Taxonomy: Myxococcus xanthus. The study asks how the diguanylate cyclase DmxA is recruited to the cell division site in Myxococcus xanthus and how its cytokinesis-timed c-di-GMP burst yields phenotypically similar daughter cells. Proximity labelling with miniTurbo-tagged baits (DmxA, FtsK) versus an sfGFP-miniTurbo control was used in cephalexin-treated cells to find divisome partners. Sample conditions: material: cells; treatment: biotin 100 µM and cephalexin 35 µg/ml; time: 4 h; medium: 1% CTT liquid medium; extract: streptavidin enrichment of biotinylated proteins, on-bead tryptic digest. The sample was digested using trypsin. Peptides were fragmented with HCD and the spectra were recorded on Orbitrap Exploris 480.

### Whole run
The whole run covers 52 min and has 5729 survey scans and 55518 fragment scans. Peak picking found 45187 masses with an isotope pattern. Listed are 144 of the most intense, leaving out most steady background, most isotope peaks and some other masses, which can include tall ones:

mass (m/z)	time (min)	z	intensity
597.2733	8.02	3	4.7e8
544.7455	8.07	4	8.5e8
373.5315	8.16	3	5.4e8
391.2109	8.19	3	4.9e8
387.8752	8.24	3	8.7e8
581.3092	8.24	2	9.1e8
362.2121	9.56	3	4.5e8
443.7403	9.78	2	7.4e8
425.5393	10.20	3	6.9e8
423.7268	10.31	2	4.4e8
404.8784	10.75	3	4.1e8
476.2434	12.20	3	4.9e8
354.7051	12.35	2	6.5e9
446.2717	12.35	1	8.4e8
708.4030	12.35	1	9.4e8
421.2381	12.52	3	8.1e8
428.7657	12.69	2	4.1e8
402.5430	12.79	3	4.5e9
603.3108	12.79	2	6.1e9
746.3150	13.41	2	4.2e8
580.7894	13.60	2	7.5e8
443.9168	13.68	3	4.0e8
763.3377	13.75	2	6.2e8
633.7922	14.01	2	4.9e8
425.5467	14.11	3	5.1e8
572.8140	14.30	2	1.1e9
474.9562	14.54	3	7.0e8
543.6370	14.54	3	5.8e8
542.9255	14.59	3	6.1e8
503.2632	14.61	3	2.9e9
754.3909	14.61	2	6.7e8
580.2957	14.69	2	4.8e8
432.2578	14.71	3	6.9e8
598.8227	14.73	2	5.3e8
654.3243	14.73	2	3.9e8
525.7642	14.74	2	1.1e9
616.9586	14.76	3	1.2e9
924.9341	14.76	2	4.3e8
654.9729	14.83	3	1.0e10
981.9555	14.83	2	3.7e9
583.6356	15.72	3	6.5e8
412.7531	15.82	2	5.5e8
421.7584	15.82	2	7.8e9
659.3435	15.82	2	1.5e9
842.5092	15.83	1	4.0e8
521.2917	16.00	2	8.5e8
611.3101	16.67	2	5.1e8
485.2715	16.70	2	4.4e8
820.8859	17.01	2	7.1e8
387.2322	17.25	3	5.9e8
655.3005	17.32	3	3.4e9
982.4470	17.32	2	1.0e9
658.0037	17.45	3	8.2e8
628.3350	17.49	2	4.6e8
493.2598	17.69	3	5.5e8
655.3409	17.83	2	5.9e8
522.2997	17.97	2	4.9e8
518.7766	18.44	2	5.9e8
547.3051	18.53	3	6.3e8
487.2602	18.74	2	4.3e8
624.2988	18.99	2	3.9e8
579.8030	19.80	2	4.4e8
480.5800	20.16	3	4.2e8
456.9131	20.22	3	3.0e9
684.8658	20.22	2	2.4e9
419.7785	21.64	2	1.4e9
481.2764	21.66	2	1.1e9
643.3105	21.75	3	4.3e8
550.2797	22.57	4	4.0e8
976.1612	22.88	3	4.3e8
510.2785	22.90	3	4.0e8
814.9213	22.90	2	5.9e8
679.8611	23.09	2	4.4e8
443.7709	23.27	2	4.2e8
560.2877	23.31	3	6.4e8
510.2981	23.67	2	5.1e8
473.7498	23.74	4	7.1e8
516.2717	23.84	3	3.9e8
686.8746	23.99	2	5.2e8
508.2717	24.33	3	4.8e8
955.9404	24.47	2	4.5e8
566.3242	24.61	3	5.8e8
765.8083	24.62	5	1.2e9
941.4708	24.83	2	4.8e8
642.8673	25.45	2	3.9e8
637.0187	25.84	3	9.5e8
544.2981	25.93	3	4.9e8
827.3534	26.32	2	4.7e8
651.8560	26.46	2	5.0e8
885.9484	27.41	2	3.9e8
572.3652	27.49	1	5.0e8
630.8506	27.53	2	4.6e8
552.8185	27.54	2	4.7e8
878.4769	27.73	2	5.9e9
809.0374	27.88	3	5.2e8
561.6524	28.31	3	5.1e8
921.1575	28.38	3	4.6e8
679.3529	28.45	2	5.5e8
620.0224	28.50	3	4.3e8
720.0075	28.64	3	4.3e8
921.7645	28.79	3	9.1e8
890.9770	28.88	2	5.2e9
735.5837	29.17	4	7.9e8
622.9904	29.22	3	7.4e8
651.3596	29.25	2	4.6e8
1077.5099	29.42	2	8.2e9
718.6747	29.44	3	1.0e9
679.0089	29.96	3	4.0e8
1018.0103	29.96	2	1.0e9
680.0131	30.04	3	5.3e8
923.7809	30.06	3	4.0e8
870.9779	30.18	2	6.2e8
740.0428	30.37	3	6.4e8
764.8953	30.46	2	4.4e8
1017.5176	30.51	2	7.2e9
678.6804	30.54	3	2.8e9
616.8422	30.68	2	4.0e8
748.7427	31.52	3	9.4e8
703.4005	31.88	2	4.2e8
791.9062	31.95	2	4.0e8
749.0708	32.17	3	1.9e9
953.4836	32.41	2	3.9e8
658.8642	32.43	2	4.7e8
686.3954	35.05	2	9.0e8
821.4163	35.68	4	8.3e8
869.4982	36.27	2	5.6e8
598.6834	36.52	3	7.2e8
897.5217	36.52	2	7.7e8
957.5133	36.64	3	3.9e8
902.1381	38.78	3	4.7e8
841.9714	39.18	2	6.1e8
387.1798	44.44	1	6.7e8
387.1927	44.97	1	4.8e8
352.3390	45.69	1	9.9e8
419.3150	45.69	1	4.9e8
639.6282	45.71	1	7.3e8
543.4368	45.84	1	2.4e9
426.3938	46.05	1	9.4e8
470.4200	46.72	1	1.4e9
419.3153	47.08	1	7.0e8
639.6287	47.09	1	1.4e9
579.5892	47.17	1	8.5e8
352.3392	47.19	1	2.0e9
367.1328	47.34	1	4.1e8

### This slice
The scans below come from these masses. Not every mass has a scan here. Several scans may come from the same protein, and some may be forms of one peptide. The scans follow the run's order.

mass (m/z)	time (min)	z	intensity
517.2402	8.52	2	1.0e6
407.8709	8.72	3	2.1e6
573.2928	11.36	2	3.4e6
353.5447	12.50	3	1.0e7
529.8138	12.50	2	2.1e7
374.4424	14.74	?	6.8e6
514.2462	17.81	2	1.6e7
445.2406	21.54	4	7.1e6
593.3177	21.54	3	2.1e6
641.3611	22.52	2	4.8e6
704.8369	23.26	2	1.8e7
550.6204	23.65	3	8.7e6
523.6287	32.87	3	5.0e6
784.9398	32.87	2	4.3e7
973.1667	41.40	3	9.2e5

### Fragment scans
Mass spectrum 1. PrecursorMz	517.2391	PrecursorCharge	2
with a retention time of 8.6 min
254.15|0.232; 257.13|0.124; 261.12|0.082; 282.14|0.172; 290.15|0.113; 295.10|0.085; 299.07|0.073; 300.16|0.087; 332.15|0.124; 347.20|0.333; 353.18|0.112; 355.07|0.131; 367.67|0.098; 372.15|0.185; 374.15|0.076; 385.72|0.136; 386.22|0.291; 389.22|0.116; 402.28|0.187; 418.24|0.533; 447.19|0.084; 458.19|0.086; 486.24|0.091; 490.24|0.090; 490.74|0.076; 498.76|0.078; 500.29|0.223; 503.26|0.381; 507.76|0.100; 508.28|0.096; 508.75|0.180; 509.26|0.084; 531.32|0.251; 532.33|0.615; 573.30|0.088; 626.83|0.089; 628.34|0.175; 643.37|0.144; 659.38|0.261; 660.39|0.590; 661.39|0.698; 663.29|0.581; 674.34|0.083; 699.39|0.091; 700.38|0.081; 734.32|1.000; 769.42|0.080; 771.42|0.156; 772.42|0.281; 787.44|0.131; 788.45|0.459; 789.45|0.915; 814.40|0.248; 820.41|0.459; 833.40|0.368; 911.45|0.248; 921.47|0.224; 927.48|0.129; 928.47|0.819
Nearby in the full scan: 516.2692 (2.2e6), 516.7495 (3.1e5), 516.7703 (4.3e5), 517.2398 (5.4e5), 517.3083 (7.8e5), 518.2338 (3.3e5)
Annotated peaks: 290.15 is y2 +DR; 389.22 is y3 +V; 503.26 is y4 +N; 663.29 is y5 +C(+57.02); 332.15 is y5^2; 734.32 is y6 +A; 367.67 is y6^2; 833.40 is y7 +V; 300.16 is b3 +EAV; 282.14 is b3-H2O; 353.18 is b4-H2O; 374.15 is int C(+57.02)NV
Candidates, best first:
1. EAVAC(+57.02)NVDR	99%
Source protein: 3-ketoacyl-ACP synthase (HNV28_17460, A0A7Y4IIV2)
Probable second peptide in the scan: NEQQLATAR (2+), giving 347.20 is y3; 372.15 is b3; 418.24 is y4; 531.32 is y5; 659.38 is y6

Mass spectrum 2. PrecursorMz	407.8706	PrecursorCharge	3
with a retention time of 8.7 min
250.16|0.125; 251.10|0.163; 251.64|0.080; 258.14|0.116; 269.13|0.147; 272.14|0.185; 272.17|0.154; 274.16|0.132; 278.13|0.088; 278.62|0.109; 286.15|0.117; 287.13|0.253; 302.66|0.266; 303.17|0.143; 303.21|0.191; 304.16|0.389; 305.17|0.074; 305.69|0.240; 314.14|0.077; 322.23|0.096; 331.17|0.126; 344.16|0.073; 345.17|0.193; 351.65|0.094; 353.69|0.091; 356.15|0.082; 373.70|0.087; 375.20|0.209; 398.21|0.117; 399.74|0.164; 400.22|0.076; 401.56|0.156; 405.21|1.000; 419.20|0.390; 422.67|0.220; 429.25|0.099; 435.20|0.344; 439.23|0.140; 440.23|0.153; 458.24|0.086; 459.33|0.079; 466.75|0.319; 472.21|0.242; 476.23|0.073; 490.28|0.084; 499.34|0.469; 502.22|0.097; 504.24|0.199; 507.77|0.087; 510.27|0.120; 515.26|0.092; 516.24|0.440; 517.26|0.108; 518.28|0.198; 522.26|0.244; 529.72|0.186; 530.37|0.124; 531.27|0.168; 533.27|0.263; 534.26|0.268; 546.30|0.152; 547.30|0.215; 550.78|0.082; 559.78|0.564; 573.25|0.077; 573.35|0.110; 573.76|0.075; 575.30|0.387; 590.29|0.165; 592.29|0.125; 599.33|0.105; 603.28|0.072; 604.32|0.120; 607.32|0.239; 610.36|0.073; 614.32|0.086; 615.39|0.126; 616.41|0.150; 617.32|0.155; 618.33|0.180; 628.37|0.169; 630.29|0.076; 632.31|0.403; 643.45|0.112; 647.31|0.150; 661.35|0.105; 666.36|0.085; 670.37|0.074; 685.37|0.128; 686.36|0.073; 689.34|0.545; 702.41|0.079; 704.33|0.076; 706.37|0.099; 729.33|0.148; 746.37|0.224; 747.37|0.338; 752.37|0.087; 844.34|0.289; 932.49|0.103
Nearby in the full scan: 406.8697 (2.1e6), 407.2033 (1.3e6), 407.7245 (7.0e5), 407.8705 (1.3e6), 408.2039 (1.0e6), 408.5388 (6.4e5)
Annotated peaks: 304.16 is y2 +ER; 405.21 is y3 +T; 533.27 is y4 +Q; 590.29 is y5 +G; 647.31 is y6 +G; 704.33 is y7 +G; 419.20 is b3 +FRD; 518.28 is b4 +V; 575.30 is b5 +G; 632.31 is b6 +G; 689.34 is b7 +G; 345.17 is b7^2; 286.15 is y2-H2O; 287.13 is y2-NH3; 515.26 is y4-H2O; 516.24 is y4-NH3; 258.14 is y4-H2O^2; 630.29 is y6-NH3; 344.16 is y7-NH3^2; 490.28 is a4; 547.30 is a5; 604.32 is a6; 661.35 is a7
Candidates, best first:
1. FRDVGGGQTER	99%
Source protein: Uncharacterized protein (BHS09_12110, A0AAE6FYQ2)

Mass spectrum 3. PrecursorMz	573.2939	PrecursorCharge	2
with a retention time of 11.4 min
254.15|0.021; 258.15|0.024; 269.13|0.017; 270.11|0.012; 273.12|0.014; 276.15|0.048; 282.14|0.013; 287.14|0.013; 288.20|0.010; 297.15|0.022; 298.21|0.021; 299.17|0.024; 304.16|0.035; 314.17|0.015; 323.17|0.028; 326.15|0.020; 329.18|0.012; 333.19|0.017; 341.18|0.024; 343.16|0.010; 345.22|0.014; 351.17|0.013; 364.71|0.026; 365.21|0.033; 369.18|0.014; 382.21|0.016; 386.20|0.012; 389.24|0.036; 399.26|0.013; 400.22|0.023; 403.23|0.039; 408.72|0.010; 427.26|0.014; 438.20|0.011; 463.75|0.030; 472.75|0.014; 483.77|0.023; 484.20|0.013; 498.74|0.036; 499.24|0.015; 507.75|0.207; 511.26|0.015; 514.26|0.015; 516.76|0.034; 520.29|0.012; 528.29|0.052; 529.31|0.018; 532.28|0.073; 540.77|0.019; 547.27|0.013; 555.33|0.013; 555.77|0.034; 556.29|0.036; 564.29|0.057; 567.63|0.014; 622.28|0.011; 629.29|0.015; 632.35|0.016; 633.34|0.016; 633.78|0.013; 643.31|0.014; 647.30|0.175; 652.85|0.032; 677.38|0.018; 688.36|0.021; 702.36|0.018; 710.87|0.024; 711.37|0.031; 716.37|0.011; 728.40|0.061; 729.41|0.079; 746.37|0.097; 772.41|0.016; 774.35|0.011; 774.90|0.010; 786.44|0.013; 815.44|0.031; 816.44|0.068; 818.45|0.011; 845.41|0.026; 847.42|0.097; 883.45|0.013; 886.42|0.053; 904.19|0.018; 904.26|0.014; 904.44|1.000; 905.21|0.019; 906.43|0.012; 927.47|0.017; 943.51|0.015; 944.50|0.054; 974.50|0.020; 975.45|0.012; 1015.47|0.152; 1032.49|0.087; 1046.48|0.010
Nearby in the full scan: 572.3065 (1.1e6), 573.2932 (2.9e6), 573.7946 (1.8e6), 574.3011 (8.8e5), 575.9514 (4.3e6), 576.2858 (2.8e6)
Annotated peaks: 304.16 is y2 +ER; 403.23 is y3 +V; 532.28 is y4 +E; 647.30 is y5 +D; 746.37 is y6 +V; 847.42 is y7 +T; 904.44 is y8 +G; 1032.49 is y9 +Q; 516.76 is y9^2; 299.17 is b3 +IQG; 400.22 is b4 +T; 287.14 is y2-NH3; 386.20 is y3-NH3; 514.26 is y4-H2O; 629.29 is y5-H2O; 886.42 is y8-H2O; 1015.47 is y9-NH3; 507.75 is y9-H2O^2; 282.14 is b3-NH3; 382.21 is b4-H2O; 564.29 is precursor-H2O^2; 258.15 is int GTV
Candidates, best first:
1. IQGTVDEVER	99%
Source protein: Uncharacterized protein (BHS09_12110, A0AAE6FYQ2)

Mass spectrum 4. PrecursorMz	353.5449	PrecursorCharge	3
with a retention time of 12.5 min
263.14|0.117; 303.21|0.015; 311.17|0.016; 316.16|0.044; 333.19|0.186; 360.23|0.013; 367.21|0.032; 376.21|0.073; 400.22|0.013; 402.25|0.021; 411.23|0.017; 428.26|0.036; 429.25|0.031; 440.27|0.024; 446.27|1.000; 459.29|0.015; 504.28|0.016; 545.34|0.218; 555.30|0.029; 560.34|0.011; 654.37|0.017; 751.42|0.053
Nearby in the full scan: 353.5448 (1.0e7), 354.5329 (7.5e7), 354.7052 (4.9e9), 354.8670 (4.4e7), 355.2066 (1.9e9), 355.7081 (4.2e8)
Annotated peaks: 360.23 is y3 +NVK; 459.29 is y4 +V; 560.34 is y5 +T; 400.22 is b4
Candidates, best first:
1. GKVDVTVNVK	90%
Source protein: Small ribosomal subunit protein uS9 (rpsI, Q1DAU4)

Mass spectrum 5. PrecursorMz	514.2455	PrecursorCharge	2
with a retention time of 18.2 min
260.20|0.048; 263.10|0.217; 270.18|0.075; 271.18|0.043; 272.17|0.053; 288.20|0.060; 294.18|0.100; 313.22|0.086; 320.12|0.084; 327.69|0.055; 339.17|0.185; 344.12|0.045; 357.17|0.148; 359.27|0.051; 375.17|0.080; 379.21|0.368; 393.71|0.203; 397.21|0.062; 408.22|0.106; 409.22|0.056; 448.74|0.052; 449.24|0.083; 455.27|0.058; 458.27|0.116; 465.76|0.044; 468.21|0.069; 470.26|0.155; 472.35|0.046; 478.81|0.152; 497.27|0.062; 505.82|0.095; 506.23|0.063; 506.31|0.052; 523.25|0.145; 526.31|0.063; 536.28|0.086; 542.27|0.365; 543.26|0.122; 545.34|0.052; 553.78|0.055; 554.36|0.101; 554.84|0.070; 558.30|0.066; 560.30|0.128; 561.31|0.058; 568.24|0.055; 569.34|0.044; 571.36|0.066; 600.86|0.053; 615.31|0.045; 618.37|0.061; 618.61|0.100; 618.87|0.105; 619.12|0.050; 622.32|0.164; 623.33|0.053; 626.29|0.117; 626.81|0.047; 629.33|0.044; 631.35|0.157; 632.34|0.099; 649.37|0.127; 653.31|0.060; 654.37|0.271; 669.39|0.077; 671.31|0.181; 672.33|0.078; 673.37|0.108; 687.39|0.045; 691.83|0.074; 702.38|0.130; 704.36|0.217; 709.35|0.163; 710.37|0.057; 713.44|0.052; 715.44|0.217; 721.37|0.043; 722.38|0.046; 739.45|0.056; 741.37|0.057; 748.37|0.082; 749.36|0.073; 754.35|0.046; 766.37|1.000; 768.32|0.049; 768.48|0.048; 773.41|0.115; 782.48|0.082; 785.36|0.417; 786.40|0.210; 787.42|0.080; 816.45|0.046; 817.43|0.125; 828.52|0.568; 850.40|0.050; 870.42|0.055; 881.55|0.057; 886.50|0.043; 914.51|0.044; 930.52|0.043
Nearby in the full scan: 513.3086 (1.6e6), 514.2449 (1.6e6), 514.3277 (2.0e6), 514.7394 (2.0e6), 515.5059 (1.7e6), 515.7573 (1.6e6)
Annotated peaks: 379.21 is y3 +FGR; 542.27 is y4 +Y; 671.31 is y5 +E; 785.36 is y6 +N; 357.17 is b3 +ELN; 653.31 is y5-H2O; 339.17 is b3-H2O; 468.21 is b4-H2O
Candidates, best first:
1. ELNEYFGR	98%
Source protein: Small ribosomal subunit protein uS9 (rpsI, Q1DAU4)

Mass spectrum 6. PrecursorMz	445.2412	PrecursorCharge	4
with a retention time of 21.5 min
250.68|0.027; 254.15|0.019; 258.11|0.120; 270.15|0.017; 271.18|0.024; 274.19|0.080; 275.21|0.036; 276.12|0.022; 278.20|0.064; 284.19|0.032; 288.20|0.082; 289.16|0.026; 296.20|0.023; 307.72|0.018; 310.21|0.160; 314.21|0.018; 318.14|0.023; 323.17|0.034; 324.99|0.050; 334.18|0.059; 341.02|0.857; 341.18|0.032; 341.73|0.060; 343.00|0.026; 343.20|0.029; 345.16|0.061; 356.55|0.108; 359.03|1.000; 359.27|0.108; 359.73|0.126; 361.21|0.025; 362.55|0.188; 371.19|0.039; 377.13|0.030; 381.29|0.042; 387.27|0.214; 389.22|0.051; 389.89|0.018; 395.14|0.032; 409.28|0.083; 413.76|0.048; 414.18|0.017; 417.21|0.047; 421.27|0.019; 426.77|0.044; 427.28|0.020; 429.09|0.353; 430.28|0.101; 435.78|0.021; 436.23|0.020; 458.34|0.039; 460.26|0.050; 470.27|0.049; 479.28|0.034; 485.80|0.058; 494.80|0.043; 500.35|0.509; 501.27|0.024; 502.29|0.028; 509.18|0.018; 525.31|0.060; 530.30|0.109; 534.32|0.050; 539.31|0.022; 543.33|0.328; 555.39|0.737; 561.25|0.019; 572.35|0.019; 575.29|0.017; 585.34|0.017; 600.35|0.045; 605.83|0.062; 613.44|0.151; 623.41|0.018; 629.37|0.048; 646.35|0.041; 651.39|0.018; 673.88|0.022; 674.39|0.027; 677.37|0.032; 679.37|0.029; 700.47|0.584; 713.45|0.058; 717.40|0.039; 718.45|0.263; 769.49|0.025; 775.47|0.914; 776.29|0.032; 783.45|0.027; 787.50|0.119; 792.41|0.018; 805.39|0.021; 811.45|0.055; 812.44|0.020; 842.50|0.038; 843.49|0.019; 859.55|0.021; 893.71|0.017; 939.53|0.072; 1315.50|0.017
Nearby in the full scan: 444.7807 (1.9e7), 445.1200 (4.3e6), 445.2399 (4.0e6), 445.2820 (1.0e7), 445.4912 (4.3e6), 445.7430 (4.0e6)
Annotated peaks: 275.21 is y2 +KK; 859.55 is y7; 430.28 is y7^2; 494.80 is y8^2 +E; 543.33 is y9^2 +P; 362.55 is y9^3; 600.35 is y10^2 +N; 673.88 is y11^2 +F; 717.40 is y12^2 +S; 345.16 is b3 +ALC(+57.02); 485.80 is y8-H2O^2; 534.32 is y9-H2O^2; 414.18 is b4-H2O; 561.25 is b5-H2O
Candidates, best first:
1. ALC(+57.02)SFNPEFRPALKK	90%
Source protein: Small ribosomal subunit protein uS9 (rpsI, Q1DAU4)
Probable second peptide in the scan: TSSILVLR (2+), giving 288.20 is y2; 387.27 is y3; 500.35 is y4; 613.44 is y5; 700.47 is y6; 787.50 is y7

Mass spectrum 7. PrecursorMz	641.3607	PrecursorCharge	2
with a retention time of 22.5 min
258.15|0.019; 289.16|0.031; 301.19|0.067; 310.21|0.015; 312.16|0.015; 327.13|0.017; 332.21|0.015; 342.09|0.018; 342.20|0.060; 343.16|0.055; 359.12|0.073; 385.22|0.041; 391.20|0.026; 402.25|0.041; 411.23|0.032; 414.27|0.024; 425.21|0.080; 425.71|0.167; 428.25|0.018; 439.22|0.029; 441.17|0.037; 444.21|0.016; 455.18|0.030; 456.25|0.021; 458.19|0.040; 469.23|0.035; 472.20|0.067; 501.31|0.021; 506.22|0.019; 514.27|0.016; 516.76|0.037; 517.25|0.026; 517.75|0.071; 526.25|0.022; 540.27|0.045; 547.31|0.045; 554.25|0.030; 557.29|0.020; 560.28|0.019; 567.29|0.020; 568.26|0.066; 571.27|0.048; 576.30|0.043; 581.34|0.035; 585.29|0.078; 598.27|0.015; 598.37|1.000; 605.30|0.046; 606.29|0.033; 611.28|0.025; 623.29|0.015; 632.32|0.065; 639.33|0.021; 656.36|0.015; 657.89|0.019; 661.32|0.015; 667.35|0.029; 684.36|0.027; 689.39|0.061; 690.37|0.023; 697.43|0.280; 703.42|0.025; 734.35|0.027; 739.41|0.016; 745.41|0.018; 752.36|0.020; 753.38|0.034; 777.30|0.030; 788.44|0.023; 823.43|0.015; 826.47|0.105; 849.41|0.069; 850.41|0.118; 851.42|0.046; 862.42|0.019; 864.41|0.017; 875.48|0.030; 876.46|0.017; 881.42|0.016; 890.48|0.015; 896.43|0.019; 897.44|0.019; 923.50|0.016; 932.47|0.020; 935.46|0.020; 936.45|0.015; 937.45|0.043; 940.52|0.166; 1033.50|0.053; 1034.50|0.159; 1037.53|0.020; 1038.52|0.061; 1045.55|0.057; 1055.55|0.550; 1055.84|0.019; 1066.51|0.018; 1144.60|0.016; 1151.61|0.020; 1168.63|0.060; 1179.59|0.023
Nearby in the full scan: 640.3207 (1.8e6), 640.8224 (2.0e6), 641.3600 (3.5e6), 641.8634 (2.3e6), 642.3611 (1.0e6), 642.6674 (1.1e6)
Annotated peaks: 289.16 is y2 +NR; 402.25 is y3 +L; 501.31 is y4 +V; 598.37 is y5 +P; 697.43 is y6 +V; 826.47 is y7 +E; 940.52 is y8 +N; 1055.55 is y9 +D; 1168.63 is y10 +L; 342.20 is b3 +ILD; 456.25 is b4 +N; 585.29 is b5 +E; 684.36 is b6 +V; 385.22 is y3-NH3; 581.34 is y5-NH3; 923.50 is y8-NH3; 1038.52 is y9-NH3; 1151.61 is y10-NH3; 576.30 is y10-NH3^2; 439.22 is b4-NH3; 568.26 is b5-NH3; 557.29 is a5; 656.36 is a6; 310.21 is int PVL; 343.16 is int LDN; 359.12 is int DNE; 458.19 is int DNEV; 472.20 is int LDNE
Candidates, best first:
1. ILDNEVPVLNR	99%
Source protein: Uncharacterized protein (BHS09_12110, A0AAE6FYQ2)
Probable second peptide in the scan: FVPSPFVDSER (2+), giving 391.20 is y3; 506.22 is y4; 752.36 is y6; 849.41 is y7; 936.45 is y8; 1033.50 is y9

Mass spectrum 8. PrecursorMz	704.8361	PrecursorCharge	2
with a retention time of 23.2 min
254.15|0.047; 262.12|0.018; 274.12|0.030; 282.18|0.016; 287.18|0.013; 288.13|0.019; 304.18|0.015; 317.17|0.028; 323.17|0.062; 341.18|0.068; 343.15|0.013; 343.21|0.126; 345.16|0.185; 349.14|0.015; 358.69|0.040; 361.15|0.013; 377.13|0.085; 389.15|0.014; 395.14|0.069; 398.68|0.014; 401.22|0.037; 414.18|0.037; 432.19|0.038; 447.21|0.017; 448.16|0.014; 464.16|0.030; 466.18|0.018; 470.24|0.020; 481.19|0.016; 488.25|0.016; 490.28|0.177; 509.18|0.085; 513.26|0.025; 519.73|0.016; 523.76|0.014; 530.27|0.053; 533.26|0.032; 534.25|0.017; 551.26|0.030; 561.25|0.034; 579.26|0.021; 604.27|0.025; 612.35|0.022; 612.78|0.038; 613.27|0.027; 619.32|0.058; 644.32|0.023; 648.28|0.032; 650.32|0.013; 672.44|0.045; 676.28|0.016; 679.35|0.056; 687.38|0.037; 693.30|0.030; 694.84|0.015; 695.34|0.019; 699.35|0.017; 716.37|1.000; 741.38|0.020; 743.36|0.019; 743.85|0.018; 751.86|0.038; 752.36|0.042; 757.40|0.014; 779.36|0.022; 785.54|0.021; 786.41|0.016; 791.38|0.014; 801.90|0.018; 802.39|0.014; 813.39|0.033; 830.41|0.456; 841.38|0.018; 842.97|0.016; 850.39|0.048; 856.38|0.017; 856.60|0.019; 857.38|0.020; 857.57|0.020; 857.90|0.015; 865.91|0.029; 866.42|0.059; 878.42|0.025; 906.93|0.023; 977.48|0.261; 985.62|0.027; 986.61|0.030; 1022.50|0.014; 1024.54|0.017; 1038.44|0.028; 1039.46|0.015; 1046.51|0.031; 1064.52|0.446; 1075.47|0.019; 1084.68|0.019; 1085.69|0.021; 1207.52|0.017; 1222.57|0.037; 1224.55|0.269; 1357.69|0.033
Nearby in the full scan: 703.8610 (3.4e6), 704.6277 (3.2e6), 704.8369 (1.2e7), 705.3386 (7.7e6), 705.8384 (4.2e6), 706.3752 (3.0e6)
Compared with scan 6, this peptide measures about 369.28 Da lighter. The peaks in common include scan 6's b3. Shifted by that mass, divided by the ion's charge: that scan's y7 to 490.28 (y4 here), y9^2 to 358.69 (y6^2 here).
Annotated peaks: 343.21 is y3 +RPA; 490.28 is y4 +F; 619.32 is y5 +E; 716.37 is y6 +P; 358.69 is y6^2; 830.41 is y7 +N; 977.48 is y8 +F; 1064.52 is y9 +S; 1224.55 is y10 +C(+57.02); 612.78 is y10^2; 345.16 is b3 +ALC(+57.02); 432.19 is b4 +S; 579.26 is b5 +F; 693.30 is b6 +N; 1222.57 is b10; 699.35 is y6-NH3; 813.39 is y7-NH3; 1046.51 is y9-H2O; 523.76 is y9-H2O^2; 1207.52 is y10-NH3; 604.27 is y10-NH3^2; 414.18 is b4-H2O; 561.25 is b5-H2O; 676.28 is b6-NH3; 317.17 is a3; 551.26 is a5; 262.12 is int FN; 274.12 is int LC(+57.02); 304.18 is int FR; 361.15 is int LC(+57.02)S; 377.13 is int C(+57.02)SF-H2O; 395.14 is int C(+57.02)SF; 509.18 is int C(+57.02)SFN; 530.27 is int PEFR
Candidates, best first:
1. ALC(+57.02)SFNPEFRPA	99%
Source protein: Small ribosomal subunit protein uS9 (rpsI, Q1DAU4)

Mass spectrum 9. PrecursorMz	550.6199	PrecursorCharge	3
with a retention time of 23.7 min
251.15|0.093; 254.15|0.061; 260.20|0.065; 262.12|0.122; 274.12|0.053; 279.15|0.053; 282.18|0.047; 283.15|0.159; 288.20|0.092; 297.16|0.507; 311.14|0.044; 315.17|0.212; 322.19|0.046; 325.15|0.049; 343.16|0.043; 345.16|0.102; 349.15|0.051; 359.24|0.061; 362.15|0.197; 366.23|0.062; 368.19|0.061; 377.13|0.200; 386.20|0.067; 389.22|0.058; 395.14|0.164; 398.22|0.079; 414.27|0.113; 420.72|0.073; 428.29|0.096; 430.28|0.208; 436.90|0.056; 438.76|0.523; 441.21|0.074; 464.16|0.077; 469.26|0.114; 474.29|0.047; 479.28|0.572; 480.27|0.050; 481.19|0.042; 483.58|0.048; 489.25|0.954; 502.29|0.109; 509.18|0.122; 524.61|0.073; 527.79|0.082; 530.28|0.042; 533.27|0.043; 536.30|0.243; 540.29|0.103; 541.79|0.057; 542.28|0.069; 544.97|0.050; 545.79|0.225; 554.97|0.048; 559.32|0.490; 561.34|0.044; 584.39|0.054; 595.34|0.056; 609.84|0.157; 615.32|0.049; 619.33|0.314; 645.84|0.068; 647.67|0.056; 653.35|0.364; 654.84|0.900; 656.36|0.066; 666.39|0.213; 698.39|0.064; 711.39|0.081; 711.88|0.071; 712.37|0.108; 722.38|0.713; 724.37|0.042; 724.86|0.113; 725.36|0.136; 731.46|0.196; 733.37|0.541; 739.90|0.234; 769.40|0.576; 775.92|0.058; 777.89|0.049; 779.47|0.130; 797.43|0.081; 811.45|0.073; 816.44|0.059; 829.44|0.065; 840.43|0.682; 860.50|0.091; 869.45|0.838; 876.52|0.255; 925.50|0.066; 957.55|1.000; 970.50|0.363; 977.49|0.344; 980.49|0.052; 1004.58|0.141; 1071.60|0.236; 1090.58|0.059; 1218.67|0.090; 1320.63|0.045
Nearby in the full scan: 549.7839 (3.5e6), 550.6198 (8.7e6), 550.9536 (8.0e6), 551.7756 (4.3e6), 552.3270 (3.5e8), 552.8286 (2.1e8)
Relative to scan 6, the neutral mass is about 128.10 Da lighter. The peaks in common include that scan's b3. Moved by the same mass, divided by the ion's charge: scan 6's y7 to 731.46 (y6 here), y7^2 to 366.23 (y6^2 here), y9^2 to 479.28 (y8^2 here), y10^2 to 536.30 (y9^2 here), y11^2 to 609.84 (y10^2 here).
Annotated peaks: 260.20 is y2 +LK; 428.29 is y4 +PA; 584.39 is y5 +R; 731.46 is y6 +F; 366.23 is y6^2; 860.50 is y7 +E; 957.55 is y8 +P; 479.28 is y8^2; 1071.60 is y9 +N; 536.30 is y9^2; 1218.67 is y10 +F; 609.84 is y10^2; 653.35 is y11^2 +S; 733.37 is y12^2 +C(+57.02); 489.25 is y12^3; 345.16 is b3 +ALC(+57.02); 527.79 is y9-NH3^2; 724.37 is y12-H2O^2; 724.86 is y12-NH3^2; 282.18 is int PAL; 349.15 is int SFN; 377.13 is int C(+57.02)SF-H2O; 395.14 is int C(+57.02)SF; 509.18 is int C(+57.02)SFN; 725.36 is y12-NH3^2 M+1
Candidates, best first:
1. ALC(+57.02)SFNPEFRPALK	99%
Source protein: Small ribosomal subunit protein uS9 (rpsI, Q1DAU4)

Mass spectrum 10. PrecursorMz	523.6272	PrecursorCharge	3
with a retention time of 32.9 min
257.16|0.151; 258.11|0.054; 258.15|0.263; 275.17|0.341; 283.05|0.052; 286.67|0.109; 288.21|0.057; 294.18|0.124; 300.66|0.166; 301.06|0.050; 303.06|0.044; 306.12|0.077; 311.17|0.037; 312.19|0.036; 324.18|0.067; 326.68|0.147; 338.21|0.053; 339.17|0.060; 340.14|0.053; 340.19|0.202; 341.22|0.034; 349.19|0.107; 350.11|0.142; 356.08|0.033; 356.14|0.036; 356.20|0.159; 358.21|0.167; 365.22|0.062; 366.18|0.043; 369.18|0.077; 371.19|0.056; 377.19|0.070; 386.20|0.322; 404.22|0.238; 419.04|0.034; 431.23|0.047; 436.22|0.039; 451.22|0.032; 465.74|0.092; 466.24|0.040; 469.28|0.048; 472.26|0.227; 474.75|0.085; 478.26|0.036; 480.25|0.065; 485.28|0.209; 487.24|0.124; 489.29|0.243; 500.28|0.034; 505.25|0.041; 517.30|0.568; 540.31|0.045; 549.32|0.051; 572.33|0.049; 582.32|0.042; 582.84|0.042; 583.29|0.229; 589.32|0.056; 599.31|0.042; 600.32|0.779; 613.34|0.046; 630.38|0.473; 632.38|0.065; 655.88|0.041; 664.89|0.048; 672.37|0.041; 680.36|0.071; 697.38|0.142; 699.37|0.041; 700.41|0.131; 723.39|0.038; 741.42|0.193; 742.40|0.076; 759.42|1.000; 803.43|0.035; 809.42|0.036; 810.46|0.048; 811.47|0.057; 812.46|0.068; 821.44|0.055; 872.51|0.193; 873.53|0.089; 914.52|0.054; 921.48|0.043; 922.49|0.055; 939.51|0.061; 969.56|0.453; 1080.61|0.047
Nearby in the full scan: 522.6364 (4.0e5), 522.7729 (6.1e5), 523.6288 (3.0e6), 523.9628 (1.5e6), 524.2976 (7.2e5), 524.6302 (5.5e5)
Annotated peaks: 275.17 is y2 +QK; 404.22 is y3 +E; 517.30 is y4 +L; 630.38 is y5 +I; 759.42 is y6 +E; 872.51 is y7 +L; 969.56 is y8 +P; 485.28 is y8^2; 549.32 is y9^2 +Q; 358.21 is b3 +MIL; 472.26 is b4 +N; 600.32 is b5 +Q; 697.38 is b6 +P; 810.46 is b7 +L; 257.16 is y2-H2O; 258.15 is y2-NH3; 386.20 is y3-H2O; 500.28 is y4-NH3; 741.42 is y6-H2O; 742.40 is y6-NH3; 1080.61 is y9-NH3; 540.31 is y9-H2O^2; 583.29 is b5-NH3; 921.48 is b8-H2O; 340.19 is int PLE; 371.19 is int LEQ; 469.28 is int ILNQ
Candidates, best first:
1. MILNQPLEILEQK	99%
Source protein: Small ribosomal subunit protein uS9 (rpsI, Q1DAU4)

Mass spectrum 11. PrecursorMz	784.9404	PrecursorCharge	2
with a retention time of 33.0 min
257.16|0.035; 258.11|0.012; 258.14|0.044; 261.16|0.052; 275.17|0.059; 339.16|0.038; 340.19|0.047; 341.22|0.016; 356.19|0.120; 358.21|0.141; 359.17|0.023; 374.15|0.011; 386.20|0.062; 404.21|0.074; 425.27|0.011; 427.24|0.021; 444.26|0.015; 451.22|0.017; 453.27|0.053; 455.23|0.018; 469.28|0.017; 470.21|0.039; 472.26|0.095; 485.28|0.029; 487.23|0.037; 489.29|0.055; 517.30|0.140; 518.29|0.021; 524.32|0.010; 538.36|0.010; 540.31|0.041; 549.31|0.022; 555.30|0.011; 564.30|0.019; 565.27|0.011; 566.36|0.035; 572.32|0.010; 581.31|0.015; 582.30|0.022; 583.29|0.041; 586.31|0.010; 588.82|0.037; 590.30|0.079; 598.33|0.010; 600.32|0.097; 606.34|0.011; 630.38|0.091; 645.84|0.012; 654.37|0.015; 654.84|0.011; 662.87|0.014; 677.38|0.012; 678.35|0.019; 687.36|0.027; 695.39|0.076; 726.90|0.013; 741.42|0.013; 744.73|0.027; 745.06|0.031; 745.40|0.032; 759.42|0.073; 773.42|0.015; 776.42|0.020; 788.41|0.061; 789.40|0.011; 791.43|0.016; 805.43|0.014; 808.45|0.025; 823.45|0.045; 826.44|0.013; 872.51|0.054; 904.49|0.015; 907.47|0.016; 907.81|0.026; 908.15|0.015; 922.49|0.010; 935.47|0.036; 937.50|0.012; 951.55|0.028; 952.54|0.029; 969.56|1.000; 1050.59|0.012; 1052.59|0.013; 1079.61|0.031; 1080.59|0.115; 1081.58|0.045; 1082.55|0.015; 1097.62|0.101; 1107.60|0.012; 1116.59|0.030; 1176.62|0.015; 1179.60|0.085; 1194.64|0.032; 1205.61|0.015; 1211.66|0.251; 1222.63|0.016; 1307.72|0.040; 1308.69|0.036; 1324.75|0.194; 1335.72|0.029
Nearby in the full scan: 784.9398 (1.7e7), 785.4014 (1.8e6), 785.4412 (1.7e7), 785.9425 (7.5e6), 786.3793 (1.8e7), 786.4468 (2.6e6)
Same neutral mass as scan 10, in a different charge state and at about the same time. Recurring here: scan 10's y3, y4, y5, y6, y7, y8, y8^2 and y9^2.
Annotated peaks: 275.17 is y2 +QK; 404.21 is y3 +E; 517.30 is y4 +L; 630.38 is y5 +I; 759.42 is y6 +E; 872.51 is y7 +L; 969.56 is y8 +P; 485.28 is y8^2; 1097.62 is y9 +Q; 549.31 is y9^2; 1211.66 is y10 +N; 606.34 is y10^2; 1324.75 is y11 +L; 358.21 is b3 +MIL; 472.26 is b4 +N; 600.32 is b5 +Q; 1052.59 is b9; 257.16 is y2-H2O; 258.14 is y2-NH3; 386.20 is y3-H2O; 741.42 is y6-H2O; 951.55 is y8-H2O; 952.54 is y8-NH3; 1079.61 is y9-H2O; 1080.59 is y9-NH3; 540.31 is y9-H2O^2; 1194.64 is y10-NH3; 1307.72 is y11-NH3; 654.37 is y11-NH3^2; 455.23 is b4-NH3; 582.30 is b5-H2O; 583.29 is b5-NH3; 444.26 is a4; 572.32 is a5; 776.42 is precursor-NH3^2; 258.11 is int EQ; 340.19 is int PLE; 341.22 is int ILN; 356.19 is int LNQ; 453.27 is int PLEI; 469.28 is int ILNQ
Candidates, best first:
1. MILNQPLEILEQK	99%
Source protein: Small ribosomal subunit protein uS9 (rpsI, Q1DAU4)

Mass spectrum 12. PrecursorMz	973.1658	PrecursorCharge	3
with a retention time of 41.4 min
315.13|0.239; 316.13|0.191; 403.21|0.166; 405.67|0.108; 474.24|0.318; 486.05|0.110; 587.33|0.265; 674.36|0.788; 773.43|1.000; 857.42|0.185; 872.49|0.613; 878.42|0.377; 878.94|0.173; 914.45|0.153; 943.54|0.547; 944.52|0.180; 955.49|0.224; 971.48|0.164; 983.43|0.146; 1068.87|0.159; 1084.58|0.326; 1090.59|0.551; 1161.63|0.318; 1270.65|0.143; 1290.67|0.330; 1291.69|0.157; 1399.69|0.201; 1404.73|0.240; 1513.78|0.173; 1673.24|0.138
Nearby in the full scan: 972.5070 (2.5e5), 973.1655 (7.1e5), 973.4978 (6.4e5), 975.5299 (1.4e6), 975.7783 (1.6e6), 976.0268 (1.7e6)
Annotated peaks: no ion series assigned
Candidates, best first: no peptide assigned

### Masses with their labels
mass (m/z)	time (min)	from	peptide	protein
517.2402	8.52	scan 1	EAVAC(+57.02)NVDR	3-ketoacyl-ACP synthase (A0A7Y4IIV2)
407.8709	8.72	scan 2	FRDVGGGQTER	Uncharacterized protein (A0AAE6FYQ2)
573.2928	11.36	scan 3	IQGTVDEVER	Uncharacterized protein (A0AAE6FYQ2)
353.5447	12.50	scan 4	GKVDVTVNVK	rpsI
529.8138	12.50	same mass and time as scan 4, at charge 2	GKVDVTVNVK	rpsI
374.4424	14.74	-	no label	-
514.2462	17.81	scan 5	ELNEYFGR	rpsI
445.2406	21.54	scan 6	ALC(+57.02)SFNPEFRPALKK	rpsI
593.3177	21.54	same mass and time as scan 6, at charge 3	ALC(+57.02)SFNPEFRPALKK	rpsI
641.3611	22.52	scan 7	ILDNEVPVLNR	Uncharacterized protein (A0AAE6FYQ2)
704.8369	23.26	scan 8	ALC(+57.02)SFNPEFRPA	rpsI
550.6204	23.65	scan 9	ALC(+57.02)SFNPEFRPALK	rpsI
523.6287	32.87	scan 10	MILNQPLEILEQK	rpsI
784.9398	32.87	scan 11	MILNQPLEILEQK	rpsI
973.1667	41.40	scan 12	no label	-

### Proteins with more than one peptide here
- Scans 2, 3 and 7: 3 peptides of Uncharacterized protein (BHS09_12110, A0AAE6FYQ2). These scans cover residues 9-18, 114-124 and 156-166 of its 175 residues.
- Scans 4, 5, 6, 8, 9, 10 and 11: 6 peptides of Small ribosomal subunit protein uS9 (rpsI, Q1DAU4). These scans cover residues 37-44, 49-71 and 89-103 of its 133 residues.